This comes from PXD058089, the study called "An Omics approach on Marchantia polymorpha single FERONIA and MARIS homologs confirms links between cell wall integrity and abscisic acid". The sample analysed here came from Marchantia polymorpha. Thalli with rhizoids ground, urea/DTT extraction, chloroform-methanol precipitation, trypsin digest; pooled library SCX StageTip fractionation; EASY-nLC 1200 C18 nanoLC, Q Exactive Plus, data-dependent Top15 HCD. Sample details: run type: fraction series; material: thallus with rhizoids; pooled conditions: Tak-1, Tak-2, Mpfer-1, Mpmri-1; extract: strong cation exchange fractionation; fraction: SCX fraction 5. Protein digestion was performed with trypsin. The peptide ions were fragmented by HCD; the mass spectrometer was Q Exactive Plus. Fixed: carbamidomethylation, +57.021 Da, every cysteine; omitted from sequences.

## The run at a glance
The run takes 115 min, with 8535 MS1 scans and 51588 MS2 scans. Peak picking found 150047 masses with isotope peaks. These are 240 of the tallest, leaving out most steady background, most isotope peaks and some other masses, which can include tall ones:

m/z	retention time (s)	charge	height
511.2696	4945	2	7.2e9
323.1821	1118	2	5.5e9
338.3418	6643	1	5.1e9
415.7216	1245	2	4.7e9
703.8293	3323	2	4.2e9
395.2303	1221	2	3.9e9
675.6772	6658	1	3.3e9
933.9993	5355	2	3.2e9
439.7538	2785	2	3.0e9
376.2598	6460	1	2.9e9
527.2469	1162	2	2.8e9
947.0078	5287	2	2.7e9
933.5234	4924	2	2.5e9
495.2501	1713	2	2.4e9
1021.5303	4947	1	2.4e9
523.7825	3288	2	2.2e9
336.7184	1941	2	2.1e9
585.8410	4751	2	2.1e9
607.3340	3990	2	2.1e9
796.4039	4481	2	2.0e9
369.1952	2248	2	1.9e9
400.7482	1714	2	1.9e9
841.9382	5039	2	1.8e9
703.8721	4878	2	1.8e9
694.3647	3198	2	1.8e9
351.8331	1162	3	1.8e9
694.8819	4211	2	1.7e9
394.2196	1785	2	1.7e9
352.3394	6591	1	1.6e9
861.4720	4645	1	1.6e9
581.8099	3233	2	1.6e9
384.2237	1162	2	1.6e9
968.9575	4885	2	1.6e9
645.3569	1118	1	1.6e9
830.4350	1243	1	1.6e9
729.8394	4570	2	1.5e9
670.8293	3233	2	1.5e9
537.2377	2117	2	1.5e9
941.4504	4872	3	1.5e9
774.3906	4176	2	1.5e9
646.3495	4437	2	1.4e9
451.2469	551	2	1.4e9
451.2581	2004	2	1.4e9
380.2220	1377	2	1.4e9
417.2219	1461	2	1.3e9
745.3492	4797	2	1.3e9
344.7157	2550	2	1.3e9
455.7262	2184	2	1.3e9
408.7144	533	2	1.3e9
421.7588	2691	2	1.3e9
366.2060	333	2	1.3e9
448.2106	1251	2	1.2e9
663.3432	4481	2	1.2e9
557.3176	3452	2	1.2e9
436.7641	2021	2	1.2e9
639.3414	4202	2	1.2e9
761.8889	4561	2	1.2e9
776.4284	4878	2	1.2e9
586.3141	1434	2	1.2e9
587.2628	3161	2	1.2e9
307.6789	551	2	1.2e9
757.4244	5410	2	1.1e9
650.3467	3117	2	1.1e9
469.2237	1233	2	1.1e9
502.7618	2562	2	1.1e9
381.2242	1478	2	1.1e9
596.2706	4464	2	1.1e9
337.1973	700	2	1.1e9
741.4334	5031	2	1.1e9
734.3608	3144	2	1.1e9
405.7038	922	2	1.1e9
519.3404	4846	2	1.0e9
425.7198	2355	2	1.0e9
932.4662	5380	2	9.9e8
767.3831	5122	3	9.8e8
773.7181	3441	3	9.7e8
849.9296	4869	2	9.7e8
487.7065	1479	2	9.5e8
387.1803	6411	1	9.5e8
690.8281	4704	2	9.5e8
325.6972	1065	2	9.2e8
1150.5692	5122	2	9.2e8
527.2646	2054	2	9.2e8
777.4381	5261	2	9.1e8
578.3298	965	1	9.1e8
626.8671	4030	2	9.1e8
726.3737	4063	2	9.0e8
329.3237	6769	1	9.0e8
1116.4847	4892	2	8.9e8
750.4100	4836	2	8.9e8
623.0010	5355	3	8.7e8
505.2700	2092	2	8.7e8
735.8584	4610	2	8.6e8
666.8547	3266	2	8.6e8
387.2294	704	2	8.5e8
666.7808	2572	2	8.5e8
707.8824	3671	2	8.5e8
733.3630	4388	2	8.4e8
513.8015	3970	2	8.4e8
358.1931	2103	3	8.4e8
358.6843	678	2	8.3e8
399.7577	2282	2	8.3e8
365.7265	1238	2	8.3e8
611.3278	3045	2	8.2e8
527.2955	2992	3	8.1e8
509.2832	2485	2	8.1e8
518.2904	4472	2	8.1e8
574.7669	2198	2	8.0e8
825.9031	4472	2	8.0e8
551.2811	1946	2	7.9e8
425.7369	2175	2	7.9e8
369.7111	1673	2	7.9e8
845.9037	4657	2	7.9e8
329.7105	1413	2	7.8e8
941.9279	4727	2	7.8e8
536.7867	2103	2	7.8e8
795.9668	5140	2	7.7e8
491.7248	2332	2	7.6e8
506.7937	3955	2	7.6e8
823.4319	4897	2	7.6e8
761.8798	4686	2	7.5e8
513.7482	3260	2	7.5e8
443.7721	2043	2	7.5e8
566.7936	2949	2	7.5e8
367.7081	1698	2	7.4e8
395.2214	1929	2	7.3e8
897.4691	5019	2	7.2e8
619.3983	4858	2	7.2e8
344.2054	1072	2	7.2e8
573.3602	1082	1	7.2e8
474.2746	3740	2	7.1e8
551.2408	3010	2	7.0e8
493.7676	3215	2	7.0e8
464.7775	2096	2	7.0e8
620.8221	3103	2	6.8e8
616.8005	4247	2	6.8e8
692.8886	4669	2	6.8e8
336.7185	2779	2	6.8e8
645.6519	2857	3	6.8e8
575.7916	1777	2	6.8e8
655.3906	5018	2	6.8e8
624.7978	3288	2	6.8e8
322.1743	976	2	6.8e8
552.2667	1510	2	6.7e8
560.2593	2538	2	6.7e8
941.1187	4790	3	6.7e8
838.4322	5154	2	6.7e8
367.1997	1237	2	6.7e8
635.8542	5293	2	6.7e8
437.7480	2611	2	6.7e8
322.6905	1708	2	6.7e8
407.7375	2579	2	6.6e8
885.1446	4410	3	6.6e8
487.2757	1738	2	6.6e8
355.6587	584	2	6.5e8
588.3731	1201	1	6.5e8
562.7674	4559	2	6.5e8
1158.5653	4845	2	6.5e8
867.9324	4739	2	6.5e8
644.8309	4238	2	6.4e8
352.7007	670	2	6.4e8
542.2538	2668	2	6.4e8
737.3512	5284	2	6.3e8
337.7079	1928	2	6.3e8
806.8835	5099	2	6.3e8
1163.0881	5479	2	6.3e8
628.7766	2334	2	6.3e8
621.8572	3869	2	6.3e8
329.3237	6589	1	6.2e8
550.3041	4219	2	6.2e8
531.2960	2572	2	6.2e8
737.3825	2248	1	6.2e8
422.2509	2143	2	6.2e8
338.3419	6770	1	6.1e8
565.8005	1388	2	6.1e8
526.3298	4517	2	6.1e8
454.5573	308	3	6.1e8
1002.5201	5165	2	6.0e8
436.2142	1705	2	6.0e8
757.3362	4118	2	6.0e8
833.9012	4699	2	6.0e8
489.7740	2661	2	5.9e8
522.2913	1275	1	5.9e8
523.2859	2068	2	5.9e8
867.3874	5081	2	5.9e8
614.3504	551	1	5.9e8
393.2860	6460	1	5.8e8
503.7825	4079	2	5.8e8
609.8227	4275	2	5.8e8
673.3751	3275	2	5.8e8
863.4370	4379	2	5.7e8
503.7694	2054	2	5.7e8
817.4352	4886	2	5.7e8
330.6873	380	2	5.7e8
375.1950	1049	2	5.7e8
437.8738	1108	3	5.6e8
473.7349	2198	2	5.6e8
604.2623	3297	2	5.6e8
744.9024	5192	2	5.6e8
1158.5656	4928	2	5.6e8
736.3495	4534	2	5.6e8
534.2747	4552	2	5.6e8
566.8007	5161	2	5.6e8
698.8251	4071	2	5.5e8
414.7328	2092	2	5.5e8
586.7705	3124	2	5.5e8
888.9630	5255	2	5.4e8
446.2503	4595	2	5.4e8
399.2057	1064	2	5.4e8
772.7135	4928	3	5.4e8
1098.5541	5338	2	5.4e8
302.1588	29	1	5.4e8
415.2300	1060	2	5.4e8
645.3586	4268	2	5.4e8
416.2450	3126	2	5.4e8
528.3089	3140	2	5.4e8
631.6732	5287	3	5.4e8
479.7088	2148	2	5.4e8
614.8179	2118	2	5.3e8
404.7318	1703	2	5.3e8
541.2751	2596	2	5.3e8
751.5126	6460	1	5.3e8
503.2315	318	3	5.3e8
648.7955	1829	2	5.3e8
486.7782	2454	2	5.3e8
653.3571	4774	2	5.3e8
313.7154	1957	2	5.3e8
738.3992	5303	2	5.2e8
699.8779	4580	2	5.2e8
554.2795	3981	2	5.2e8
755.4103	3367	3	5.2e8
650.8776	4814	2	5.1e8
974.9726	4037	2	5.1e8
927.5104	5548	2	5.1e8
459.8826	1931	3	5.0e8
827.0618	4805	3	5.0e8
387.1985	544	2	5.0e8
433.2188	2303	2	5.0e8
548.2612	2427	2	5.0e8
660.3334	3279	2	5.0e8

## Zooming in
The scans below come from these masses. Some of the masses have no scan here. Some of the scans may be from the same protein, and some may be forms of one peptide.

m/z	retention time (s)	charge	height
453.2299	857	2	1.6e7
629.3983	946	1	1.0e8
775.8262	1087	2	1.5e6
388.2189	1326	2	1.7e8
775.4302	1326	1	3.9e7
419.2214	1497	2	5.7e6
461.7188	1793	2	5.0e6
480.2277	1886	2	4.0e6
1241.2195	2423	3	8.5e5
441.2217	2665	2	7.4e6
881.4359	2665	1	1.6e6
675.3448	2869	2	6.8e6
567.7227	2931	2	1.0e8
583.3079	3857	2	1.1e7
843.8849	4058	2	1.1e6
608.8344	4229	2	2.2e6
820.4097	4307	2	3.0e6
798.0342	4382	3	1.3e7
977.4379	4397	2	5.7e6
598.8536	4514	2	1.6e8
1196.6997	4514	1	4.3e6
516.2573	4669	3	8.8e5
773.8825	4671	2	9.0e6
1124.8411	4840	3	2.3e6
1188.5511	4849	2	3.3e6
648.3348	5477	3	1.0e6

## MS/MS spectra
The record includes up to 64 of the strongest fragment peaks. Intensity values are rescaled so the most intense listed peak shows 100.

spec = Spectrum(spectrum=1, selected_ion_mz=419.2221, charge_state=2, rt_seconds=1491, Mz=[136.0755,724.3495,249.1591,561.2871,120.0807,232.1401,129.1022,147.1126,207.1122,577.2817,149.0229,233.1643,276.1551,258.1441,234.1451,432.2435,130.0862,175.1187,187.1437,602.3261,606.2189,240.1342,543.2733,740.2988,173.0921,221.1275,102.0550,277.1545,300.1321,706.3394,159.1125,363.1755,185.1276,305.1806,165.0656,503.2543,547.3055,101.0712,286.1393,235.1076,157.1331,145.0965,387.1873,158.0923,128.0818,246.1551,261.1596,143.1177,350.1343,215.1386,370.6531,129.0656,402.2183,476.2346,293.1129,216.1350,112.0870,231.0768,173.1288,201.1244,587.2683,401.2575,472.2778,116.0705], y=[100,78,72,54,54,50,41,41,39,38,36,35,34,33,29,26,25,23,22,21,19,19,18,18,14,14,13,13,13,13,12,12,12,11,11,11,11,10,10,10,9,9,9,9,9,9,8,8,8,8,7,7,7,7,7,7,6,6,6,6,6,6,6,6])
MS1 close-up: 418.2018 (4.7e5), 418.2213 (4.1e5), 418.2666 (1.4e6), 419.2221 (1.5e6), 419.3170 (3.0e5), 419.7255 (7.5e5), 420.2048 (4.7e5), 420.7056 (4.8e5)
Rank 1: unidentified

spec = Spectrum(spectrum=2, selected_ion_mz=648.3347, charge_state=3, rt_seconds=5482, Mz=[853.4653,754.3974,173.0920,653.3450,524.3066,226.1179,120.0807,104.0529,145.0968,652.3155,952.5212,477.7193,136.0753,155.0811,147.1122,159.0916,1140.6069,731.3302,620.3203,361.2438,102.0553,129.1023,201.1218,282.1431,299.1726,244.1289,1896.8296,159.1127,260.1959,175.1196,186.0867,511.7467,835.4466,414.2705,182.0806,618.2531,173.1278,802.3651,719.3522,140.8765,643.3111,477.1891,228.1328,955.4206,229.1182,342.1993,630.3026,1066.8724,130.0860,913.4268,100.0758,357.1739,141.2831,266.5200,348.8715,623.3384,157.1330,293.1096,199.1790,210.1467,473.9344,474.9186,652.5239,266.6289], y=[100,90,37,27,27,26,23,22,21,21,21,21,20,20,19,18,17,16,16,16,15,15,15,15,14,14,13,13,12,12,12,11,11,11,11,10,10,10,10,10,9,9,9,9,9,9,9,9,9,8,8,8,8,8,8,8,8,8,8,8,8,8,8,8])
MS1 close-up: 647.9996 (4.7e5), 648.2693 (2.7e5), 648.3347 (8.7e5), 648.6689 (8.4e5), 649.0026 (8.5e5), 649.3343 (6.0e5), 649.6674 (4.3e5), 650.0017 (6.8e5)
Rank 1: ATAMQDLATSVVTEYTLK picked at isotope +1, probability 0.99
Source protein: ABC transporter domain-containing protein (AXG93_1200s1780, A0A176WM44)
Assignments:
| m/z | ion |
|---|---|
| 102.0553 | Imm-E |
| 104.0529 | Imm-M |
| 129.1023 | y1-H2O |
| 130.0860 | y1-NH3 |
| 136.0753 | Imm-Y |
| 145.0968 | a2 |
| 147.1122 | y1 |
| 155.0811 | b2-H2O |
| 173.0920 | b2 |
| 173.1278 | internal VT-CO |
| 201.1218 | internal VT |
| 226.1179 | b3-H2O |
| 229.1182 | internal DL |
| 244.1289 | b3 |
| 260.1959 | y2 |
| 293.1096 | internal EY |
| 357.1739 | internal QDL |
| 361.2438 | y3 |
| 524.3066 | y4 |
| 618.2531 | b6 |
| 653.3450 | y5 |
| 731.3302 | b7 |
| 754.3974 | y6 |
| 802.3651 | b8 |
| 835.4466 | y7-H2O |
| 853.4653 | y7 |
| 952.5212 | y8 |
| 1140.6069 | y10 |

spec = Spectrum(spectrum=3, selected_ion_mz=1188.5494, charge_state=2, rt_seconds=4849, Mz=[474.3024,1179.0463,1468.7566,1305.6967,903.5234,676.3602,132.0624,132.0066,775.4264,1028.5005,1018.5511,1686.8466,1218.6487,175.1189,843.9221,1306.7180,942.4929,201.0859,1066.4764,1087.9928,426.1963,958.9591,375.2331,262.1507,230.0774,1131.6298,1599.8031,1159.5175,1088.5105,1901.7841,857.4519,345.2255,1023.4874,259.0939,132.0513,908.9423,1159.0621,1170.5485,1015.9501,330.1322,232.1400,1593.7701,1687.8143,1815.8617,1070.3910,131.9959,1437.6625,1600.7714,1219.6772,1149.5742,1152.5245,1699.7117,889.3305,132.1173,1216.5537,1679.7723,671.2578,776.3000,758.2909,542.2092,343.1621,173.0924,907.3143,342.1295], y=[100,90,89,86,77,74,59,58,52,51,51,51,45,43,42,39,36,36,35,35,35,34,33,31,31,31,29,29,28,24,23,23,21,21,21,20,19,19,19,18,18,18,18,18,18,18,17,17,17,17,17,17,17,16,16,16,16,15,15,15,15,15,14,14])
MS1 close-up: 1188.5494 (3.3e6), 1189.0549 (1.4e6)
Rank 1: AEEETESMYSSIDKVSDVISR picked at isotope +1, probability 0.99
Source protein: Sigma 54 modulation/S30EA ribosomal protein C-terminal domain-containing protein (AXG93_1513s1140, A0A176W9G9)
Assignments:
| m/z | ion |
|---|---|
| 173.0924 | a2 |
| 175.1189 | y1 |
| 201.0859 | b2 |
| 262.1507 | y2 |
| 330.1322 | b3 |
| 375.2331 | y3 |
| 474.3024 | y4 |
| 542.2092 | b5-H2O |
| 671.2578 | b6-H2O |
| 676.3602 | y6 |
| 758.2909 | b7-H2O |
| 775.4264 | y7 |
| 776.3000 | b7 |
| 843.9221 | y15++ |
| 889.3305 | b8-H2O |
| 903.5234 | y8 |
| 958.9591 | y17++ |
| 1018.5511 | y9 |
| 1023.4874 | y18++ |
| 1070.3910 | b9 |
| 1087.9928 | y19++ |
| 1131.6298 | y10 |
| 1152.5245 | y20++ |
| 1179.0463 | p-H2O++ |
| 1218.6487 | y11 |
| 1305.6967 | y12 |
| 1468.7566 | y13 |
| 1599.8031 | y14 |
| 1686.8466 | y15 |
| 1699.7117 | b15 |
| 1815.8617 | y16 |
| 1901.7841 | b17 |

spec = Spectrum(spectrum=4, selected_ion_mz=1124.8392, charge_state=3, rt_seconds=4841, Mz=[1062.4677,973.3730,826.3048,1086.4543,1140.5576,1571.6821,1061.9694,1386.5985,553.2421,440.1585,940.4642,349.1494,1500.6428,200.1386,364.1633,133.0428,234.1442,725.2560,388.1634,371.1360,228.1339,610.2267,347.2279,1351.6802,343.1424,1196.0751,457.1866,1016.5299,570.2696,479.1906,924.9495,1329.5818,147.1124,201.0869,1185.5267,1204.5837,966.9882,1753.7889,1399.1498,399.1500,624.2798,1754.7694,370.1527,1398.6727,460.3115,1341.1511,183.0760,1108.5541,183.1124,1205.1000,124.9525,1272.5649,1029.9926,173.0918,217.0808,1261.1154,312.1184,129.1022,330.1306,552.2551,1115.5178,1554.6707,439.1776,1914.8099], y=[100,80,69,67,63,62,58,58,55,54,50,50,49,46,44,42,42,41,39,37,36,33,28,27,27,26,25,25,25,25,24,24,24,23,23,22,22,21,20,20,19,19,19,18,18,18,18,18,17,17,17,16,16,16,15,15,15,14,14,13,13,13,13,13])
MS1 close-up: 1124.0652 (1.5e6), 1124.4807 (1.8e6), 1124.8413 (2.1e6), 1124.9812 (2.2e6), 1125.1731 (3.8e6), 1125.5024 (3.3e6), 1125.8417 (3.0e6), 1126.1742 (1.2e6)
Rank 1: EAESCDCLQGFQVCHSLGGGTGSGM[Oxidation]GTLLISK, probability 0.90
Source protein: Tubulin beta chain (AXG93_4022s1140, A0A176W0X4)
Assignments:
| m/z | ion |
|---|---|
| 129.1022 | y1-H2O |
| 133.0428 | Imm-C(cam) |
| 147.1124 | y1 |
| 173.0918 | a2 |
| 183.0760 | b2-H2O |
| 201.0869 | b2 |
| 228.1339 | internal LGG |
| 234.1442 | y2 |
| 312.1184 | b3-H2O |
| 330.1306 | b3 |
| 347.2279 | y3 |
| 388.1634 | internal QVC |
| 399.1500 | b4-H2O |
| 460.3115 | y4 |
| 924.9495 | y19++ |
| 1029.9926 | y21-NH3++ |
| 1108.5541 | y23-CH4SO++ |
| 1140.5576 | y23++ |
| 1196.0751 | y24-NH3++ |
| 1204.5837 | y24++ |
| 1341.1511 | y26++ |
| 1351.6802 | y15 |

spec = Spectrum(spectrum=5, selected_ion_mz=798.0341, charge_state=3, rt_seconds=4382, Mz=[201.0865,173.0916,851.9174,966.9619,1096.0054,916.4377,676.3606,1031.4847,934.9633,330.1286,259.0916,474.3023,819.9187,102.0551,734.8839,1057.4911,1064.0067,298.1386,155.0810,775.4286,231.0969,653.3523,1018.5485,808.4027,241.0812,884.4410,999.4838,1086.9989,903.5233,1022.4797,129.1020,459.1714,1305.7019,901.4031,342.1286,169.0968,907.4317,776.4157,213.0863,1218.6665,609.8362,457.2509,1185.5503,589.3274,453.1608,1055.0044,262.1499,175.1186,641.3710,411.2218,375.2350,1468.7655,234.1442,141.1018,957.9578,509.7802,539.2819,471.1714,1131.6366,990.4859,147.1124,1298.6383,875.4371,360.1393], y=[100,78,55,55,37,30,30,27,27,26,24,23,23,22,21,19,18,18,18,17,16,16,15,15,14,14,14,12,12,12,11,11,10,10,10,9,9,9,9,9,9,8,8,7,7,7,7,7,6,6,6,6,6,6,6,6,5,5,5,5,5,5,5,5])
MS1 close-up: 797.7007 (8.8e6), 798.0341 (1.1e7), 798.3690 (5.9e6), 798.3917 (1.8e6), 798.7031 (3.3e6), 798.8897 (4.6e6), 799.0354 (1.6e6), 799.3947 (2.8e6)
Rank 1: AEEETESM[Oxidation]YSSIDKVSDVISR picked at isotope +1, probability 0.99
Source protein: Sigma 54 modulation/S30EA ribosomal protein C-terminal domain-containing protein (AXG93_1513s1140, A0A176W9G9)
Assignments:
| m/z | ion |
|---|---|
| 102.0551 | Imm-E |
| 173.0916 | a2 |
| 175.1186 | y1 |
| 201.0865 | b2 |
| 213.0863 | internal ET-H2O |
| 231.0969 | internal ET |
| 241.0812 | internal EE-H2O |
| 259.0916 | internal EE |
| 262.1499 | y2 |
| 330.1286 | b3 |
| 342.1286 | internal EET-H2O |
| 360.1393 | internal EET |
| 375.2350 | y3 |
| 459.1714 | b4 |
| 474.3023 | y4 |
| 509.7802 | y9++ |
| 589.3274 | y5 |
| 609.8362 | y11++ |
| 653.3523 | y12++ |
| 676.3606 | y6 |
| 734.8839 | y13++ |
| 775.4286 | y7 |
| 808.4027 | y14++ |
| 819.9187 | y15-CH4SO++ |
| 851.9174 | y15++ |
| 884.4410 | y16-CH4SO++ |
| 903.5233 | y8 |
| 907.4317 | y16-H2O++ |
| 916.4377 | y16++ |
| 934.9633 | y17-CH4SO++ |
| 957.9578 | y17-H2O++ |
| 966.9619 | y17++ |
| 999.4838 | y18-CH4SO++ |
| 1018.5485 | y9 |
| 1022.4797 | y18-H2O++ |
| 1031.4847 | y18++ |
| 1064.0067 | y19-CH4SO++ |
| 1086.9989 | y19-H2O++ |
| 1096.0054 | y19++ |
| 1131.6366 | y10 |
| 1218.6665 | y11 |
| 1305.7019 | y12 |
| 1468.7655 | y13 |

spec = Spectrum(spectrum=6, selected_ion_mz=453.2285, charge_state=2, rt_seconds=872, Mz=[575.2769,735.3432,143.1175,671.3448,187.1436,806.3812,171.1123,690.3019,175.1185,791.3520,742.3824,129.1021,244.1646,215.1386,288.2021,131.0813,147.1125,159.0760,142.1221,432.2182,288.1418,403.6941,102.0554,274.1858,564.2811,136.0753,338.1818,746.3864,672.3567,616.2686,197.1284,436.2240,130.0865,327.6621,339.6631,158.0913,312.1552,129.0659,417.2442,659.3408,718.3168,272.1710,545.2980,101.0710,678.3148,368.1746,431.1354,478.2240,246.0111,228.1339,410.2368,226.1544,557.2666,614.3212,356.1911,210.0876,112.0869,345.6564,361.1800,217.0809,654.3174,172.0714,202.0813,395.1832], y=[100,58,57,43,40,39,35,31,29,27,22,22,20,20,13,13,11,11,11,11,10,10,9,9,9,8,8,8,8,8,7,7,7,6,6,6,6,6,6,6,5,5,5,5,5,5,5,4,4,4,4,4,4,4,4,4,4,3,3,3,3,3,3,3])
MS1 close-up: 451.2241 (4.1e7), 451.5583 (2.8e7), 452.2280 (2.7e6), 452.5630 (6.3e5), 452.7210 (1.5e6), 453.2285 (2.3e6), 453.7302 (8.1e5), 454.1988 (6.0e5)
Rank 1: VAGNM[Oxidation]EIR, probability 0.99
Source protein: Translation initiation factor eIF2B subunit gamma (AXG93_3833s1210, A0A176VLP8)
Assignments:
| m/z | ion |
|---|---|
| 102.0554 | Imm-E |
| 112.0869 | Imm-R-NH3 |
| 143.1175 | a2 |
| 158.0913 | y1-NH3 |
| 171.1123 | b2 |
| 175.1185 | y1 |
| 228.1339 | b3 |
| 288.2021 | y2 |
| 339.6631 | y5++ |
| 368.1746 | y6++ |
| 395.1832 | y7-NH3++ |
| 403.6941 | y7++ |
| 417.2442 | y3 |
| 564.2811 | y4 |
| 614.3212 | y5-CH4SO |
| 671.3448 | y6-CH4SO |
| 718.3168 | y6-NH3 |
| 735.3432 | y6 |
| 742.3824 | y7-CH4SO |
| 806.3812 | y7 |

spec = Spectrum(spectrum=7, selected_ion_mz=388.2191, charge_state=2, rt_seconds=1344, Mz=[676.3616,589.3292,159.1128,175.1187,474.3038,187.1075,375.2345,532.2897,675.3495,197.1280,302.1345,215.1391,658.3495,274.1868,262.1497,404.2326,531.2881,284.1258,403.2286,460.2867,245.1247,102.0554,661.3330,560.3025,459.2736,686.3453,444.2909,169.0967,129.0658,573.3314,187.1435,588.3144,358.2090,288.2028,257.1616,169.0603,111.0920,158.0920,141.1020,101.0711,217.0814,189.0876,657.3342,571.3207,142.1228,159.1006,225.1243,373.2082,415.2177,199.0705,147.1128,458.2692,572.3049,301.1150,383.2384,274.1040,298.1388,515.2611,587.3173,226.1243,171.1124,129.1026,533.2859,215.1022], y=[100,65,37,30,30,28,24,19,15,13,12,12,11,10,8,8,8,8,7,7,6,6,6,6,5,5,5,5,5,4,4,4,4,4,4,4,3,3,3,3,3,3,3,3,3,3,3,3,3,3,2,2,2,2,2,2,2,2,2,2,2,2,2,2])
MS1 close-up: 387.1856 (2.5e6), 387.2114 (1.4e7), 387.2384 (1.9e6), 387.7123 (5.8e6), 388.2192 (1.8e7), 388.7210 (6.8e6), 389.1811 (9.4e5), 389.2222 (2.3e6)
Rank 1: VSDVISR, probability 0.99
Source protein: Sigma 54 modulation/S30EA ribosomal protein C-terminal domain-containing protein (AXG93_1513s1140, A0A176W9G9)
Assignments:
| m/z | ion |
|---|---|
| 158.0920 | y1-NH3 |
| 159.1128 | a2 |
| 169.0967 | b2-H2O |
| 175.1187 | y1 |
| 187.1075 | b2 |
| 215.1022 | internal DV |
| 245.1247 | y2-NH3 |
| 262.1497 | y2 |
| 284.1258 | b3-H2O |
| 302.1345 | b3 |
| 358.2090 | y3-NH3 |
| 375.2345 | y3 |
| 415.2177 | internal SDVI |
| 474.3038 | y4 |
| 571.3207 | y5-H2O |
| 572.3049 | y5-NH3 |
| 589.3292 | y5 |
| 658.3495 | y6-H2O |
| 676.3616 | y6 |

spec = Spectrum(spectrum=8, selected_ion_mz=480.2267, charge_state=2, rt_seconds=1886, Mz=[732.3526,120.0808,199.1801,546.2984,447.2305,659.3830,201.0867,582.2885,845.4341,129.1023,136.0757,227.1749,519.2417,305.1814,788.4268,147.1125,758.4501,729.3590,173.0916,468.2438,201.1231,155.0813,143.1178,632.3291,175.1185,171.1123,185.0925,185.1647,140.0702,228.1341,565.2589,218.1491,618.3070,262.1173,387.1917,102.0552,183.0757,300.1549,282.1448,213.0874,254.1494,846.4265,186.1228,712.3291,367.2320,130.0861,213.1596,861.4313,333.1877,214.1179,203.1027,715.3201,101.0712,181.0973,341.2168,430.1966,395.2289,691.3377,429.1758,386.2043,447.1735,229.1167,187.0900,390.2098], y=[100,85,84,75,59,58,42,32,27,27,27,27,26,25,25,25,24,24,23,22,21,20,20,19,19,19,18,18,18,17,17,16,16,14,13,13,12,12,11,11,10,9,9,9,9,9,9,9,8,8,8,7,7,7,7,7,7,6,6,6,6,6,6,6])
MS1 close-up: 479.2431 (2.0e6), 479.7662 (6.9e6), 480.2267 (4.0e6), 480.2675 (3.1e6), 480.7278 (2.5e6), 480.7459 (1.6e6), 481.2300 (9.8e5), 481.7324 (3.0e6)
Rank 1: ETFNYSAK, probability 0.98
Source protein: ABC transporter domain-containing protein (AXG93_1200s1780, A0A176WM44)
Assignments:
| m/z | ion |
|---|---|
| 102.0552 | a1 |
| 120.0808 | Imm-F |
| 129.1023 | y1-H2O |
| 130.0861 | y1-NH3 |
| 136.0757 | Imm-Y |
| 147.1125 | y1 |
| 201.1231 | y2-NH3 |
| 203.1027 | a2 |
| 213.0874 | b2-H2O |
| 218.1491 | y2 |
| 305.1814 | y3 |
| 468.2438 | y4 |
| 565.2589 | y5-NH3 |
| 582.2885 | y5 |
| 712.3291 | y6-NH3 |
| 729.3590 | y6 |
Probably co-isolated: EAVLVNASR (2+, m/z 479.77): y1 175.1185, b2 201.0867, b3 300.1549, y3 333.1877, y4 447.2305, y5 546.2984, y6 659.3830, y7 758.4501

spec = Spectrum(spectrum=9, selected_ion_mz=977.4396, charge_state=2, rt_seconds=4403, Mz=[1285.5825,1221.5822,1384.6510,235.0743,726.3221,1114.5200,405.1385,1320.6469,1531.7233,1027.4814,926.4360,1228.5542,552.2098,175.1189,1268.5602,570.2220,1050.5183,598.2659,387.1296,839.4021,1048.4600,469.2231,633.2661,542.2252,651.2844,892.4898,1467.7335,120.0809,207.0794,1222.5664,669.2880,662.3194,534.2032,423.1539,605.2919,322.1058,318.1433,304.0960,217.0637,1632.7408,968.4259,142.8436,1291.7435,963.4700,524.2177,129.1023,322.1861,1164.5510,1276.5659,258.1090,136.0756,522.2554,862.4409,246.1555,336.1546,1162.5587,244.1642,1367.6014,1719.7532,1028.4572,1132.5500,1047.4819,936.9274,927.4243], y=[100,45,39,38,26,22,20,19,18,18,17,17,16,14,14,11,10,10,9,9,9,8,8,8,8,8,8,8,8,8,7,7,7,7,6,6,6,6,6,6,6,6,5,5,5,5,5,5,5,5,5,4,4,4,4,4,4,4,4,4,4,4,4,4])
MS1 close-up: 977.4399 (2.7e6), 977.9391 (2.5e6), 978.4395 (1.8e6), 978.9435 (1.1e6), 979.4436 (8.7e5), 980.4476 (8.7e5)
Rank 1: M[Oxidation]SSTFVGNSTSIQEM[Oxidation]FR, probability 0.99
Source protein: a variant or close relative of Tubulin beta chain (AXG93_4022s1140, A0A176W0X4)
Assignments:
| m/z | ion |
|---|---|
| 120.0809 | Imm-F |
| 175.1189 | y1 |
| 207.0794 | a2 |
| 217.0637 | b2-H2O |
| 235.0743 | b2 |
| 258.1090 | b3-CH4SO |
| 304.0960 | b3-H2O |
| 318.1433 | internal STF-H2O |
| 322.1058 | b3 |
| 322.1861 | y2 |
| 336.1546 | internal STF |
| 405.1385 | b4-H2O |
| 423.1539 | b4 |
| 469.2231 | y3 |
| 542.2252 | a5 |
| 552.2098 | b5-H2O |
| 570.2220 | b5 |
| 598.2659 | y4 |
| 605.2919 | b6-CH4SO |
| 651.2844 | b6-H2O |
| 669.2880 | b6 |
| 726.3221 | b7 |
| 839.4021 | y6 |
| 862.4409 | y7-CH4SO |
| 926.4360 | y7 |
| 968.4259 | p-H2O++ |
| 1027.4814 | y8 |
| 1050.5183 | y9-CH4SO |
| 1114.5200 | y9 |
| 1164.5510 | b12-CH4SO |
| 1221.5822 | y11-CH4SO |
| 1228.5542 | b12 |
| 1268.5602 | y11-NH3 |
| 1285.5825 | y11 |
| 1320.6469 | y12-CH4SO |
| 1384.6510 | y12 |
| 1531.7233 | y13 |

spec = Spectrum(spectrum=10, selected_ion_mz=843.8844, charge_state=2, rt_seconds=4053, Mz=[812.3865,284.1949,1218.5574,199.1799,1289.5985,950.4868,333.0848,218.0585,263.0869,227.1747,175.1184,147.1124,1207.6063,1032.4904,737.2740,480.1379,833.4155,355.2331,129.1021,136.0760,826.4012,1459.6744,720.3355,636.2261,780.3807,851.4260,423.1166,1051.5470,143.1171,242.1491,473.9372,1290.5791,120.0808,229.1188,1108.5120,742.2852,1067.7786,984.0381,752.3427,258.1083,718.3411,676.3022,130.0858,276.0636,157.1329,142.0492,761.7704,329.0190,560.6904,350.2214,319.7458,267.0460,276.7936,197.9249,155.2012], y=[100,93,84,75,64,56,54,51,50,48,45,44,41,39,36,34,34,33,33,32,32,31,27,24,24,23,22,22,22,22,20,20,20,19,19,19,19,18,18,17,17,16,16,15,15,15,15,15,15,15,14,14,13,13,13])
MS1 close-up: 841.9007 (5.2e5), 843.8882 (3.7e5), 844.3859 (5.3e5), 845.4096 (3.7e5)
Rank 1: IHVEDGSIVTGVGCDE, probability 0.90
Source protein: C-CAP/cofactor C-like domain-containing protein (Mp_1g28330, A0AAF6AV67)
Assignments:
| m/z | ion |
|---|---|
| 263.0869 | y2 |
| 333.0848 | internal GCD |
| 350.2214 | b3 |
| 423.1166 | y3 |
| 480.1379 | y4 |
| 636.2261 | y6 |
| 720.3355 | b7-H2O |
| 737.2740 | y7 |
| 833.4155 | b8-H2O |
| 851.4260 | b8 |
| 950.4868 | b9 |
| 1051.5470 | b10 |

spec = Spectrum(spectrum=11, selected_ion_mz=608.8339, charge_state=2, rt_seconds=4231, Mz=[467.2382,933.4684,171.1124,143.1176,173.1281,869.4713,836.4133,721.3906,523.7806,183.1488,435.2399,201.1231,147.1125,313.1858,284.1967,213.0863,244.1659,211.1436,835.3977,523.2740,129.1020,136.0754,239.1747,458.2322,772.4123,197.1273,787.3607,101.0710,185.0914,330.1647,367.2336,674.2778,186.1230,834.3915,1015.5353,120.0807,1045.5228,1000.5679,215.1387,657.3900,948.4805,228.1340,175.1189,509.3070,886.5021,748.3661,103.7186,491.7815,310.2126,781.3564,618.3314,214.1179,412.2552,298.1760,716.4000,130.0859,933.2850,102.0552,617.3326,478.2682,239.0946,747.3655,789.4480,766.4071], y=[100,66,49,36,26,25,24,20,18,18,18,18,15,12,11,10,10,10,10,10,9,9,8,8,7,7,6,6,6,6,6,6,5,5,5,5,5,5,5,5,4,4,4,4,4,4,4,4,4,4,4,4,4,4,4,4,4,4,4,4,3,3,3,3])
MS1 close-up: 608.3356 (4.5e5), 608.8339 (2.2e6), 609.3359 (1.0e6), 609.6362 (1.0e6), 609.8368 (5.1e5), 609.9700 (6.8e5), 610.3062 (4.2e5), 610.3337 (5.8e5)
Rank 1: GILPDGSVM[Oxidation]AIK, probability 0.99
Source protein: Protein kinase domain-containing protein (AXG93_1629s1070, A0A176WDN2)
Assignments:
| m/z | ion |
|---|---|
| 129.1020 | y1-H2O |
| 130.0859 | y1-NH3 |
| 143.1176 | a2 |
| 147.1125 | y1 |
| 171.1124 | b2 |
| 183.1488 | internal LP-CO |
| 185.0914 | internal PD-CO |
| 211.1436 | internal LP |
| 213.0863 | internal PD |
| 284.1967 | b3 |
| 435.2399 | y9-CH4SO++ |
| 458.2322 | y9-H2O++ |
| 467.2382 | y9++ |
| 478.2682 | y4 |
| 491.7815 | y10-CH4SO++ |
| 523.7806 | y10++ |
| 657.3900 | y7-CH4SO |
| 721.3906 | y7 |
| 836.4133 | y8 |
| 869.4713 | y9-CH4SO |
| 933.4684 | y9 |

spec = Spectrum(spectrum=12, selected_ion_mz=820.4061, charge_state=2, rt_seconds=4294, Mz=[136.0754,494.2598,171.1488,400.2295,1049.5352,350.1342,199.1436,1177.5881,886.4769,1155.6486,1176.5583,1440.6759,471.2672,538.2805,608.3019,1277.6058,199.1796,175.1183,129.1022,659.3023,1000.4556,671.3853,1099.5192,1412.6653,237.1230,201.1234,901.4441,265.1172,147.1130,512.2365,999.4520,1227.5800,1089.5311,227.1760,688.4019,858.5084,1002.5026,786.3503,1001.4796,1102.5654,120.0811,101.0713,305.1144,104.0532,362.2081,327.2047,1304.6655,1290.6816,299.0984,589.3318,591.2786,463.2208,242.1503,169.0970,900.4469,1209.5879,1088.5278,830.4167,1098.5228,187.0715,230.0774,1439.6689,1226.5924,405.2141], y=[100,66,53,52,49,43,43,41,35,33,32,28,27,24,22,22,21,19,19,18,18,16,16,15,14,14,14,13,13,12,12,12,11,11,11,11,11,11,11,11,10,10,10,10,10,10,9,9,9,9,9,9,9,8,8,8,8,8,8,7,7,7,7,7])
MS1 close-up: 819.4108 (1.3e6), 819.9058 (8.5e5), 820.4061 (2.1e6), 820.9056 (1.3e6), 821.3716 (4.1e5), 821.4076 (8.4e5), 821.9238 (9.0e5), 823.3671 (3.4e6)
Rank 1: DAYLQYSQSLAPQR, probability 0.99
Source protein: Uncharacterized protein (AXG93_4492s1540, A0A176W6C3)
Assignments:
| m/z | ion |
|---|---|
| 101.0713 | Imm-Q |
| 136.0754 | Imm-Y |
| 175.1183 | y1 |
| 187.0715 | b2 |
| 350.1342 | b3 |
| 400.2295 | y3 |
| 405.2141 | internal YLQ |
| 463.2208 | b4 |
| 471.2672 | y4 |
| 591.2786 | b5 |
| 671.3853 | y6 |
| 886.4769 | y8 |
| 1049.5352 | y9 |
| 1177.5881 | y10 |
| 1290.6816 | y11 |
Probably co-isolated: VVYTSSTAAVFYSDK (2+, m/z 819.41): y1 147.1130, b2 199.1436, b3 362.2081, y4 512.2365, y5 659.3023, y8 900.4469, y10 1088.5278, y13 1439.6689

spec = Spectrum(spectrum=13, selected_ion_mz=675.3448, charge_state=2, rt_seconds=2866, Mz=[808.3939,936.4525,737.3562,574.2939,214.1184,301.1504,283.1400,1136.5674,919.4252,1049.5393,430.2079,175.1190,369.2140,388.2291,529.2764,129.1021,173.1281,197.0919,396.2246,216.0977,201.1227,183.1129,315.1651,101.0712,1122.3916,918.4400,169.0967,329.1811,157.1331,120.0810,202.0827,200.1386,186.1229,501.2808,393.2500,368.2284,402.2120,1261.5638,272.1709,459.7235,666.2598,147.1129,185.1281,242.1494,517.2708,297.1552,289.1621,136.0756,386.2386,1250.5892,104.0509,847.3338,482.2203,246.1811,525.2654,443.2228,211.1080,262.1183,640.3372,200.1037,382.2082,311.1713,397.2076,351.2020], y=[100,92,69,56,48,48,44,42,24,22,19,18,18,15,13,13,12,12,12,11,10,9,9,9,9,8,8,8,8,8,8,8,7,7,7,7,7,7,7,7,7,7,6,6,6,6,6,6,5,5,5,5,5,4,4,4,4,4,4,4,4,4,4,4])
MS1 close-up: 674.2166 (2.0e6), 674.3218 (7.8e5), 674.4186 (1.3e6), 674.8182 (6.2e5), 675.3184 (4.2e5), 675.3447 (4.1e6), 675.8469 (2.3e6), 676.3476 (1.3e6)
Rank 1: VNSLQAYGEVNR, probability 0.99
Source protein: Translation initiation factor eIF2B subunit gamma (AXG93_3833s1210, A0A176VLP8)
Assignments:
| m/z | ion |
|---|---|
| 101.0712 | Imm-Q |
| 136.0756 | Imm-Y |
| 173.1281 | internal SL-CO |
| 175.1190 | y1 |
| 183.1129 | internal SL-H2O |
| 186.1229 | a2 |
| 197.0919 | b2-NH3 |
| 200.1037 | internal QA |
| 201.1227 | internal SL |
| 202.0827 | internal NS |
| 214.1184 | b2 |
| 242.1494 | internal LQ |
| 283.1400 | b3-H2O |
| 289.1621 | y2 |
| 297.1552 | internal NSL-H2O |
| 301.1504 | b3 |
| 311.1713 | internal SLQ-H2O |
| 315.1651 | internal NSL |
| 329.1811 | internal SLQ |
| 388.2291 | y3 |
| 396.2246 | b4-H2O |
| 397.2076 | b4-NH3 |
| 443.2228 | internal NSLQ |
| 459.7235 | y8-H2O++ |
| 517.2708 | y4 |
| 574.2939 | y5 |
| 737.3562 | y6 |
| 808.3939 | y7 |
| 918.4400 | y8-H2O |
| 919.4252 | y8-NH3 |
| 936.4525 | y8 |
| 1049.5393 | y9 |
| 1136.5674 | y10 |

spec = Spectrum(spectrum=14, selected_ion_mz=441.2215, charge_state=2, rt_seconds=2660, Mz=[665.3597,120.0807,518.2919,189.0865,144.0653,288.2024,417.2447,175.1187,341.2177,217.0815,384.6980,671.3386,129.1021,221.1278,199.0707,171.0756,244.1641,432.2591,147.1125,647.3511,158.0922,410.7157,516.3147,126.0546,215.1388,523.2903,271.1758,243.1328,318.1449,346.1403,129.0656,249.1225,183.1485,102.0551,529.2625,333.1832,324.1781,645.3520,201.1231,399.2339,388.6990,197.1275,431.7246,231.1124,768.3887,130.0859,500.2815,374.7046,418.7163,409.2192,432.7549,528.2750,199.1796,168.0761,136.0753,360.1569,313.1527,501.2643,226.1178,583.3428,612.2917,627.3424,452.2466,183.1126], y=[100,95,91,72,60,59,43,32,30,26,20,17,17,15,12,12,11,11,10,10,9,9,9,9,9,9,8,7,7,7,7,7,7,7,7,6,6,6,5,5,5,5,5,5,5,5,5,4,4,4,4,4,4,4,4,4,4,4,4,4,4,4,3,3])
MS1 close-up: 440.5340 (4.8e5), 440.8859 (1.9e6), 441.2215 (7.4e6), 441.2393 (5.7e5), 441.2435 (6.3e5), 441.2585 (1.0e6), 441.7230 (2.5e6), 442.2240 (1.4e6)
Rank 1: DTFTEIR, probability 0.99
Source protein: Transmembrane protein (MARPO_0012s0034, A0A2R6XJ15)
Assignments:
| m/z | ion |
|---|---|
| 102.0551 | Imm-E |
| 120.0807 | Imm-F |
| 158.0922 | y1-NH3 |
| 175.1187 | y1 |
| 189.0865 | a2 |
| 199.0707 | b2-H2O |
| 215.1388 | internal EI-CO |
| 217.0815 | b2 |
| 221.1278 | internal TF-CO |
| 231.1124 | internal TF-H2O |
| 243.1328 | internal EI |
| 249.1225 | internal TF |
| 271.1758 | y2-NH3 |
| 288.2024 | y2 |
| 324.1781 | y5-H2O++ |
| 333.1832 | y5++ |
| 346.1403 | b3-H2O |
| 374.7046 | y6-H2O++ |
| 399.2339 | y3-H2O |
| 417.2447 | y3 |
| 500.2815 | y4-H2O |
| 501.2643 | y4-NH3 |
| 518.2919 | y4 |
| 647.3511 | y5-H2O |
| 665.3597 | y5 |

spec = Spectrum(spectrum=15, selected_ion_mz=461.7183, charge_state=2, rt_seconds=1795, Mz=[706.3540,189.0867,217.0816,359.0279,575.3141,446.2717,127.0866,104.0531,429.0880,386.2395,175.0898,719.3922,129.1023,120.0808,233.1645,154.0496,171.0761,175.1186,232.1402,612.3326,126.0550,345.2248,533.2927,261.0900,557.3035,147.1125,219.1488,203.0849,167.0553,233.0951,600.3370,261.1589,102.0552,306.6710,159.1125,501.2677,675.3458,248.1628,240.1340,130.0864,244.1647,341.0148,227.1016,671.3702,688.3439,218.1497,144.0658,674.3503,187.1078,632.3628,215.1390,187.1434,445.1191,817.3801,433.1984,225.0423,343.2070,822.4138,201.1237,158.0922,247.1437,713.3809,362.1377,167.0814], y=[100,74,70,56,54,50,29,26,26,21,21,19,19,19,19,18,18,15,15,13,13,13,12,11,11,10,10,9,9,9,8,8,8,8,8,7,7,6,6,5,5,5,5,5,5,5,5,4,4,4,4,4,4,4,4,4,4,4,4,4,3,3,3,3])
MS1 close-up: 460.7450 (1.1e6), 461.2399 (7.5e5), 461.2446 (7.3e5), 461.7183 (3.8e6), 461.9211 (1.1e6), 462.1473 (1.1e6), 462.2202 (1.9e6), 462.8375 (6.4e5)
Rank 1: SEMETLGR, probability 0.99
Source protein: Protein kinase domain-containing protein (AXG93_1629s1070, A0A176WDN2)
Assignments:
| m/z | ion |
|---|---|
| 102.0552 | Imm-E |
| 104.0531 | Imm-M |
| 158.0922 | y1-NH3 |
| 175.1186 | y1 |
| 187.1434 | internal TL-CO |
| 189.0867 | a2 |
| 215.1390 | internal TL |
| 217.0816 | b2 |
| 232.1402 | y2 |
| 233.0951 | internal EM-CO |
| 261.0900 | internal EM |
| 345.2248 | y3 |
| 362.1377 | internal MET |
| 446.2717 | y4 |
| 557.3035 | y5-H2O |
| 575.3141 | y5 |
| 688.3439 | y6-H2O |
| 706.3540 | y6 |
| 817.3801 | y7-H2O |

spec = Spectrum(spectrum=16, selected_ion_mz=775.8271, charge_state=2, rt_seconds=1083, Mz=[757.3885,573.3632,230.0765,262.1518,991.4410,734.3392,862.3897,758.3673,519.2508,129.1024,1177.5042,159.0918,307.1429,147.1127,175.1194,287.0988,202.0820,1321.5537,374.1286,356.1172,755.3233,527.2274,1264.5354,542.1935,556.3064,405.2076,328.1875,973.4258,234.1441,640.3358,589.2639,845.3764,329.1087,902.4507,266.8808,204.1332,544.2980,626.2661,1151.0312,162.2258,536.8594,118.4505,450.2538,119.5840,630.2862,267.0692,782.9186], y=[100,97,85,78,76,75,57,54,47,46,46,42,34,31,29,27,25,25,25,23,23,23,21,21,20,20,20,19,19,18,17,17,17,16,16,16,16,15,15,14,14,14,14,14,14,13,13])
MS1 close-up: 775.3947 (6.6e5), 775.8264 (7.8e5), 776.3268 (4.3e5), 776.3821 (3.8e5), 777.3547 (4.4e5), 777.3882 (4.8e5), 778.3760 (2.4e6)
Rank 1: NDGSWEQSQNGNSK, probability 0.99
Source protein: Sigma 54 modulation/S30EA ribosomal protein C-terminal domain-containing protein (AXG93_1513s1140, A0A176W9G9)
Assignments:
| m/z | ion |
|---|---|
| 129.1024 | y1-H2O |
| 147.1127 | y1 |
| 159.0918 | Imm-W |
| 202.0820 | a2 |
| 230.0765 | b2 |
| 234.1441 | y2 |
| 287.0988 | b3 |
| 356.1172 | b4-H2O |
| 374.1286 | b4 |
| 405.2076 | y4 |
| 519.2508 | y5 |
| 542.1935 | b5-H2O |
| 589.2639 | y10++ |
| 630.2862 | y6-NH3 |
| 734.3392 | y7 |
| 845.3764 | y8-NH3 |
| 862.3897 | y8 |
| 973.4258 | y9-H2O |
| 991.4410 | y9 |

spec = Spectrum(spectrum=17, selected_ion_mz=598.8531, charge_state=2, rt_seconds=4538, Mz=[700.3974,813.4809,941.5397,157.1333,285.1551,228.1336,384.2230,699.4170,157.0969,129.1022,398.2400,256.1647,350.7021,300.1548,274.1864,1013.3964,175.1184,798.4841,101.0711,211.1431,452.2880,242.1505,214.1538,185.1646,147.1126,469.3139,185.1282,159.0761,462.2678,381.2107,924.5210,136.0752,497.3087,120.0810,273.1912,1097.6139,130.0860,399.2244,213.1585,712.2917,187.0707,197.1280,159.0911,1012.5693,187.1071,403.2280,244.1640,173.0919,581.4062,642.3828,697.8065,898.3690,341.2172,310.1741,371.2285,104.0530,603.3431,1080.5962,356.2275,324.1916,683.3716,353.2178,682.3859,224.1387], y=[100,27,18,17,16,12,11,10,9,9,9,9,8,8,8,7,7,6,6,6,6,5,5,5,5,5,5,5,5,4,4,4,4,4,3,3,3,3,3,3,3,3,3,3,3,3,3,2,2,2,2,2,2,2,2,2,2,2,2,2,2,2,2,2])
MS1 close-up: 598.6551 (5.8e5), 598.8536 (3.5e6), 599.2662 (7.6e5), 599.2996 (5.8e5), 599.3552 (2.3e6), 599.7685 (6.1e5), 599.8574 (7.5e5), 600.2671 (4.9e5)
Rank 1: VGVQLPTVEVR, probability 0.99
Source protein: ABC transporter domain-containing protein (AXG93_1200s1780, A0A176WM44)
Assignments:
| m/z | ion |
|---|---|
| 101.0711 | Imm-Q |
| 129.1022 | a2 |
| 157.0969 | b2 |
| 175.1184 | y1 |
| 211.1431 | internal LP |
| 214.1538 | internal QL-CO |
| 228.1336 | internal VQ |
| 242.1505 | internal QL |
| 256.1647 | b3 |
| 274.1864 | y2 |
| 285.1551 | internal GVQ |
| 341.2172 | internal VQL |
| 350.7021 | y6++ |
| 356.2275 | a4 |
| 384.2230 | b4 |
| 398.2400 | y7-H2O++ |
| 403.2280 | y3 |
| 462.2678 | y8-H2O++ |
| 469.3139 | a5 |
| 497.3087 | b5 |
| 603.3431 | y5 |
| 682.3859 | y6-H2O |
| 683.3716 | y6-NH3 |
| 700.3974 | y6 |
| 813.4809 | y7 |
| 924.5210 | y8-NH3 |
| 941.5397 | y8 |
| 1080.5962 | y10-NH3 |
Probably co-isolated: LADVVGVTLGPR (2+, m/z 598.85): b2 185.1282, b3 300.1548, b4 399.2244, y7 699.4170, y8 798.4841, y10 1012.5693

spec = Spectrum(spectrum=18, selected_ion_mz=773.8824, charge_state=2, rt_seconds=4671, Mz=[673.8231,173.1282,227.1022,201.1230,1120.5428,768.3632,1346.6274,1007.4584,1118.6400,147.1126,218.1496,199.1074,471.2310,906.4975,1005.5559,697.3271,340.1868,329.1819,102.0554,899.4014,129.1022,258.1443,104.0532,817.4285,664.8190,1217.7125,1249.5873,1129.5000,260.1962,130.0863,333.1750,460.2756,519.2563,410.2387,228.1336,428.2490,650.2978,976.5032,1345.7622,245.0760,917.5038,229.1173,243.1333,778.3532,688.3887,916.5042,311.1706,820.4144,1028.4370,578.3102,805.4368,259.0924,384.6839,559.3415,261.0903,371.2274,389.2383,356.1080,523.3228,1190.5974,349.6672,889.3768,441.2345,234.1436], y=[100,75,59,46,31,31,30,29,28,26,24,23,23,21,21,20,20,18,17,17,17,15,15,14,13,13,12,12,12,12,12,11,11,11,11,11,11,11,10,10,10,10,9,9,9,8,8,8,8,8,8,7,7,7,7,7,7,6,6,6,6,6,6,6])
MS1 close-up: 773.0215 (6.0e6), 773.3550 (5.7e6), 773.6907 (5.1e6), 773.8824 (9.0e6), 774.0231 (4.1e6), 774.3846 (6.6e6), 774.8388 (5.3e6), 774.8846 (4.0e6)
Rank 1: TVPELTQQMWDAK, probability 0.99
Source protein: Tubulin beta chain (AXG93_4022s1140, A0A176W0X4)
Assignments:
| m/z | ion |
|---|---|
| 102.0554 | Imm-E |
| 104.0532 | Imm-M |
| 129.1022 | y1-H2O |
| 130.0863 | y1-NH3 |
| 147.1126 | y1 |
| 173.1282 | a2 |
| 199.1074 | internal PE-CO |
| 201.1230 | b2 |
| 218.1496 | y2 |
| 227.1022 | internal PE |
| 243.1333 | internal EL |
| 333.1750 | y3 |
| 340.1868 | internal PEL |
| 441.2345 | internal PELT |
| 519.2563 | y4 |
| 650.2978 | y5 |
| 664.8190 | y11-H2O++ |
| 673.8231 | y11++ |
| 778.3532 | y6 |
| 1007.4584 | y8 |
| 1120.5428 | y9 |
| 1249.5873 | y10 |
| 1346.6274 | y11 |

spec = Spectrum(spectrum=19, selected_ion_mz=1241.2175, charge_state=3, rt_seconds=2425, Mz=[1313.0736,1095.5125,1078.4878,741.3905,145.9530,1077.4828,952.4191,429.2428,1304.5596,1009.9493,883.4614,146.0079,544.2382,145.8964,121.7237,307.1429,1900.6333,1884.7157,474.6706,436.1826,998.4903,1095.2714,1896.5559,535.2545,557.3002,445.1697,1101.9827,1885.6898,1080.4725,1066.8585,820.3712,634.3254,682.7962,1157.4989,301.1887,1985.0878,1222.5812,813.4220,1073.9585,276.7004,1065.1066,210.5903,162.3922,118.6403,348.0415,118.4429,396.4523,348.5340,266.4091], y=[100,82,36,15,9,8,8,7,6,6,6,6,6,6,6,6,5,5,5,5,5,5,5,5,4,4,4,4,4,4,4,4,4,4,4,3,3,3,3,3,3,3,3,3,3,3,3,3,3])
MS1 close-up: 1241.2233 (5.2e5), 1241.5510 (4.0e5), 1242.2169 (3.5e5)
Rank 1: unknown

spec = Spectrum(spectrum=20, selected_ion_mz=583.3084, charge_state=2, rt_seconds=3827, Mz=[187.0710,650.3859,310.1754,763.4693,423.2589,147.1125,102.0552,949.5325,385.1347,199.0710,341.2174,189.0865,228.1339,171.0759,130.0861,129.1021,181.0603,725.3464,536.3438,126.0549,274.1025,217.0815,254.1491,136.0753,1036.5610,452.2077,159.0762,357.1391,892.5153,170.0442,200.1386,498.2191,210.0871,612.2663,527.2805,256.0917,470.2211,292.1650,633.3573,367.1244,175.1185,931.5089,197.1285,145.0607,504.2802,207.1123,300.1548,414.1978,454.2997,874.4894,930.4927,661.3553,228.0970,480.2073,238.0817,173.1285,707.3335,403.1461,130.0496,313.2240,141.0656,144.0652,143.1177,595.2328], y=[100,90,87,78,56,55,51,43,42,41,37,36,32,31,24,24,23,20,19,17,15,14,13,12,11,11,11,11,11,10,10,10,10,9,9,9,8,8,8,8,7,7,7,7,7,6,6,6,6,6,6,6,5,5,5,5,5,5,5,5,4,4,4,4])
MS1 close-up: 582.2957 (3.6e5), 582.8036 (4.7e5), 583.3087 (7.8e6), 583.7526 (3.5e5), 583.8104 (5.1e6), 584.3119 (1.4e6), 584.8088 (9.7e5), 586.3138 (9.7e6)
Rank 1: ESGEINILYK, probability 0.99
Source protein: Sigma 54 modulation/S30EA ribosomal protein C-terminal domain-containing protein (AXG93_1513s1140, A0A176W9G9)
Assignments:
| m/z | ion |
|---|---|
| 102.0552 | a1 |
| 129.1021 | y1-H2O |
| 130.0861 | y1-NH3 |
| 136.0753 | Imm-Y |
| 145.0607 | internal SG |
| 147.1125 | y1 |
| 159.0762 | internal GE-CO |
| 187.0710 | internal GE |
| 189.0865 | a2 |
| 199.0710 | b2-H2O |
| 200.1386 | internal IN-CO |
| 217.0815 | b2 |
| 228.1339 | internal IN |
| 256.0917 | b3-H2O |
| 274.1025 | b3 |
| 292.1650 | y2-H2O |
| 300.1548 | internal GEI |
| 310.1754 | y2 |
| 341.2174 | internal INI |
| 385.1347 | b4-H2O |
| 403.1461 | b4 |
| 414.1978 | internal GEIN |
| 423.2589 | y3 |
| 454.2997 | internal INIL |
| 498.2191 | b5-H2O |
| 504.2802 | internal NILY |
| 536.3438 | y4 |
| 612.2663 | b6-H2O |
| 633.3573 | y5-NH3 |
| 650.3859 | y5 |
| 725.3464 | b7-H2O |
| 763.4693 | y6 |
| 892.5153 | y7 |
| 949.5325 | y8 |
| 1036.5610 | y9 |

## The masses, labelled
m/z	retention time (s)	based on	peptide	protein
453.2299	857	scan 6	VAGNM[Oxidation]EIR	Translation initiation factor eIF2B subunit gamma (A0A176VLP8)
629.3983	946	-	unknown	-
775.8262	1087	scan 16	NDGSWEQSQNGNSK	Sigma 54 modulation/S30EA ribosomal protein C-terminal domain-containing protein (A0A176W9G9)
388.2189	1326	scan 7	VSDVISR	Sigma 54 modulation/S30EA ribosomal protein C-terminal domain-containing protein (A0A176W9G9)
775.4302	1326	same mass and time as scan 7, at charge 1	VSDVISR	Sigma 54 modulation/S30EA ribosomal protein C-terminal domain-containing protein (A0A176W9G9)
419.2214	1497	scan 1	unknown	-
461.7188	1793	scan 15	SEMETLGR	Protein kinase domain-containing protein (A0A176WDN2)
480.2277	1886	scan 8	ETFNYSAK	ABC transporter domain-containing protein (A0A176WM44)
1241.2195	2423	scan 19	unknown	-
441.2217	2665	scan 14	DTFTEIR	Transmembrane protein (A0A2R6XJ15)
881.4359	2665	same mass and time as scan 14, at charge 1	DTFTEIR	Transmembrane protein (A0A2R6XJ15)
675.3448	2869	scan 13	VNSLQAYGEVNR	Translation initiation factor eIF2B subunit gamma (A0A176VLP8)
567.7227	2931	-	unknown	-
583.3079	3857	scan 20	ESGEINILYK	Sigma 54 modulation/S30EA ribosomal protein C-terminal domain-containing protein (A0A176W9G9)
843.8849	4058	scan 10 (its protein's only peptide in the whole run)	IHVEDGSIVTGVGCDE	C-CAP/cofactor C-like domain-containing protein (A0AAF6AV67) (rests on one peptide)
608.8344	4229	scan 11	GILPDGSVM[Oxidation]AIK	Protein kinase domain-containing protein (A0A176WDN2)
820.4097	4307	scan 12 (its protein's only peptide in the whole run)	DAYLQYSQSLAPQR	Uncharacterized protein (A0A176W6C3) (rests on one peptide)
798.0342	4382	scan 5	AEEETESM[Oxidation]YSSIDKVSDVISR picked at isotope +1	Sigma 54 modulation/S30EA ribosomal protein C-terminal domain-containing protein (A0A176W9G9)
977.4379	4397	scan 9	M[Oxidation]SSTFVGNSTSIQEM[Oxidation]FR	a variant or close relative of Tubulin beta chain (A0A176W0X4)
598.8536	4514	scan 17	VGVQLPTVEVR	ABC transporter domain-containing protein (A0A176WM44)
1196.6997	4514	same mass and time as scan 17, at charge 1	VGVQLPTVEVR	ABC transporter domain-containing protein (A0A176WM44)
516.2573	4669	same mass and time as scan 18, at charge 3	TVPELTQQMWDAK	Tubulin beta chain (A0A176W0X4)
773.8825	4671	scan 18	TVPELTQQMWDAK	Tubulin beta chain (A0A176W0X4)
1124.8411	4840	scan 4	EAESCDCLQGFQVCHSLGGGTGSGM[Oxidation]GTLLISK	Tubulin beta chain (A0A176W0X4)
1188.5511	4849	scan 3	AEEETESMYSSIDKVSDVISR picked at isotope +1	Sigma 54 modulation/S30EA ribosomal protein C-terminal domain-containing protein (A0A176W9G9)
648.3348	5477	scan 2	ATAMQDLATSVVTEYTLK picked at isotope +1	ABC transporter domain-containing protein (A0A176WM44)

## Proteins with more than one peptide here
- Scans 2, 8 and 17: 3 peptides of ABC transporter domain-containing protein (AXG93_1200s1780, A0A176WM44). These scans cover residues 142-152, 278-285 and 320-337 of its 1566 residues.
- Scans 3, 5, 7, 16 and 20: 4 peptides of Sigma 54 modulation/S30EA ribosomal protein C-terminal domain-containing protein (AXG93_1513s1140, A0A176W9G9). These scans cover residues 170-190, 274-283 and 296-309 of its 311 residues.
- Scans 4, 9 and 18: 3 peptides of Tubulin beta chain (AXG93_4022s1140, A0A176W0X4) or of its close relatives.
- Scans 6 and 13: 2 peptides of Translation initiation factor eIF2B subunit gamma (AXG93_3833s1210, A0A176VLP8). These scans cover residues 202-209 and 320-331 of its 461 residues.
- Scans 11 and 15: 2 peptides of Protein kinase domain-containing protein (AXG93_1629s1070, A0A176WDN2). These scans cover residues 471-482 and 496-503 of its 791 residues.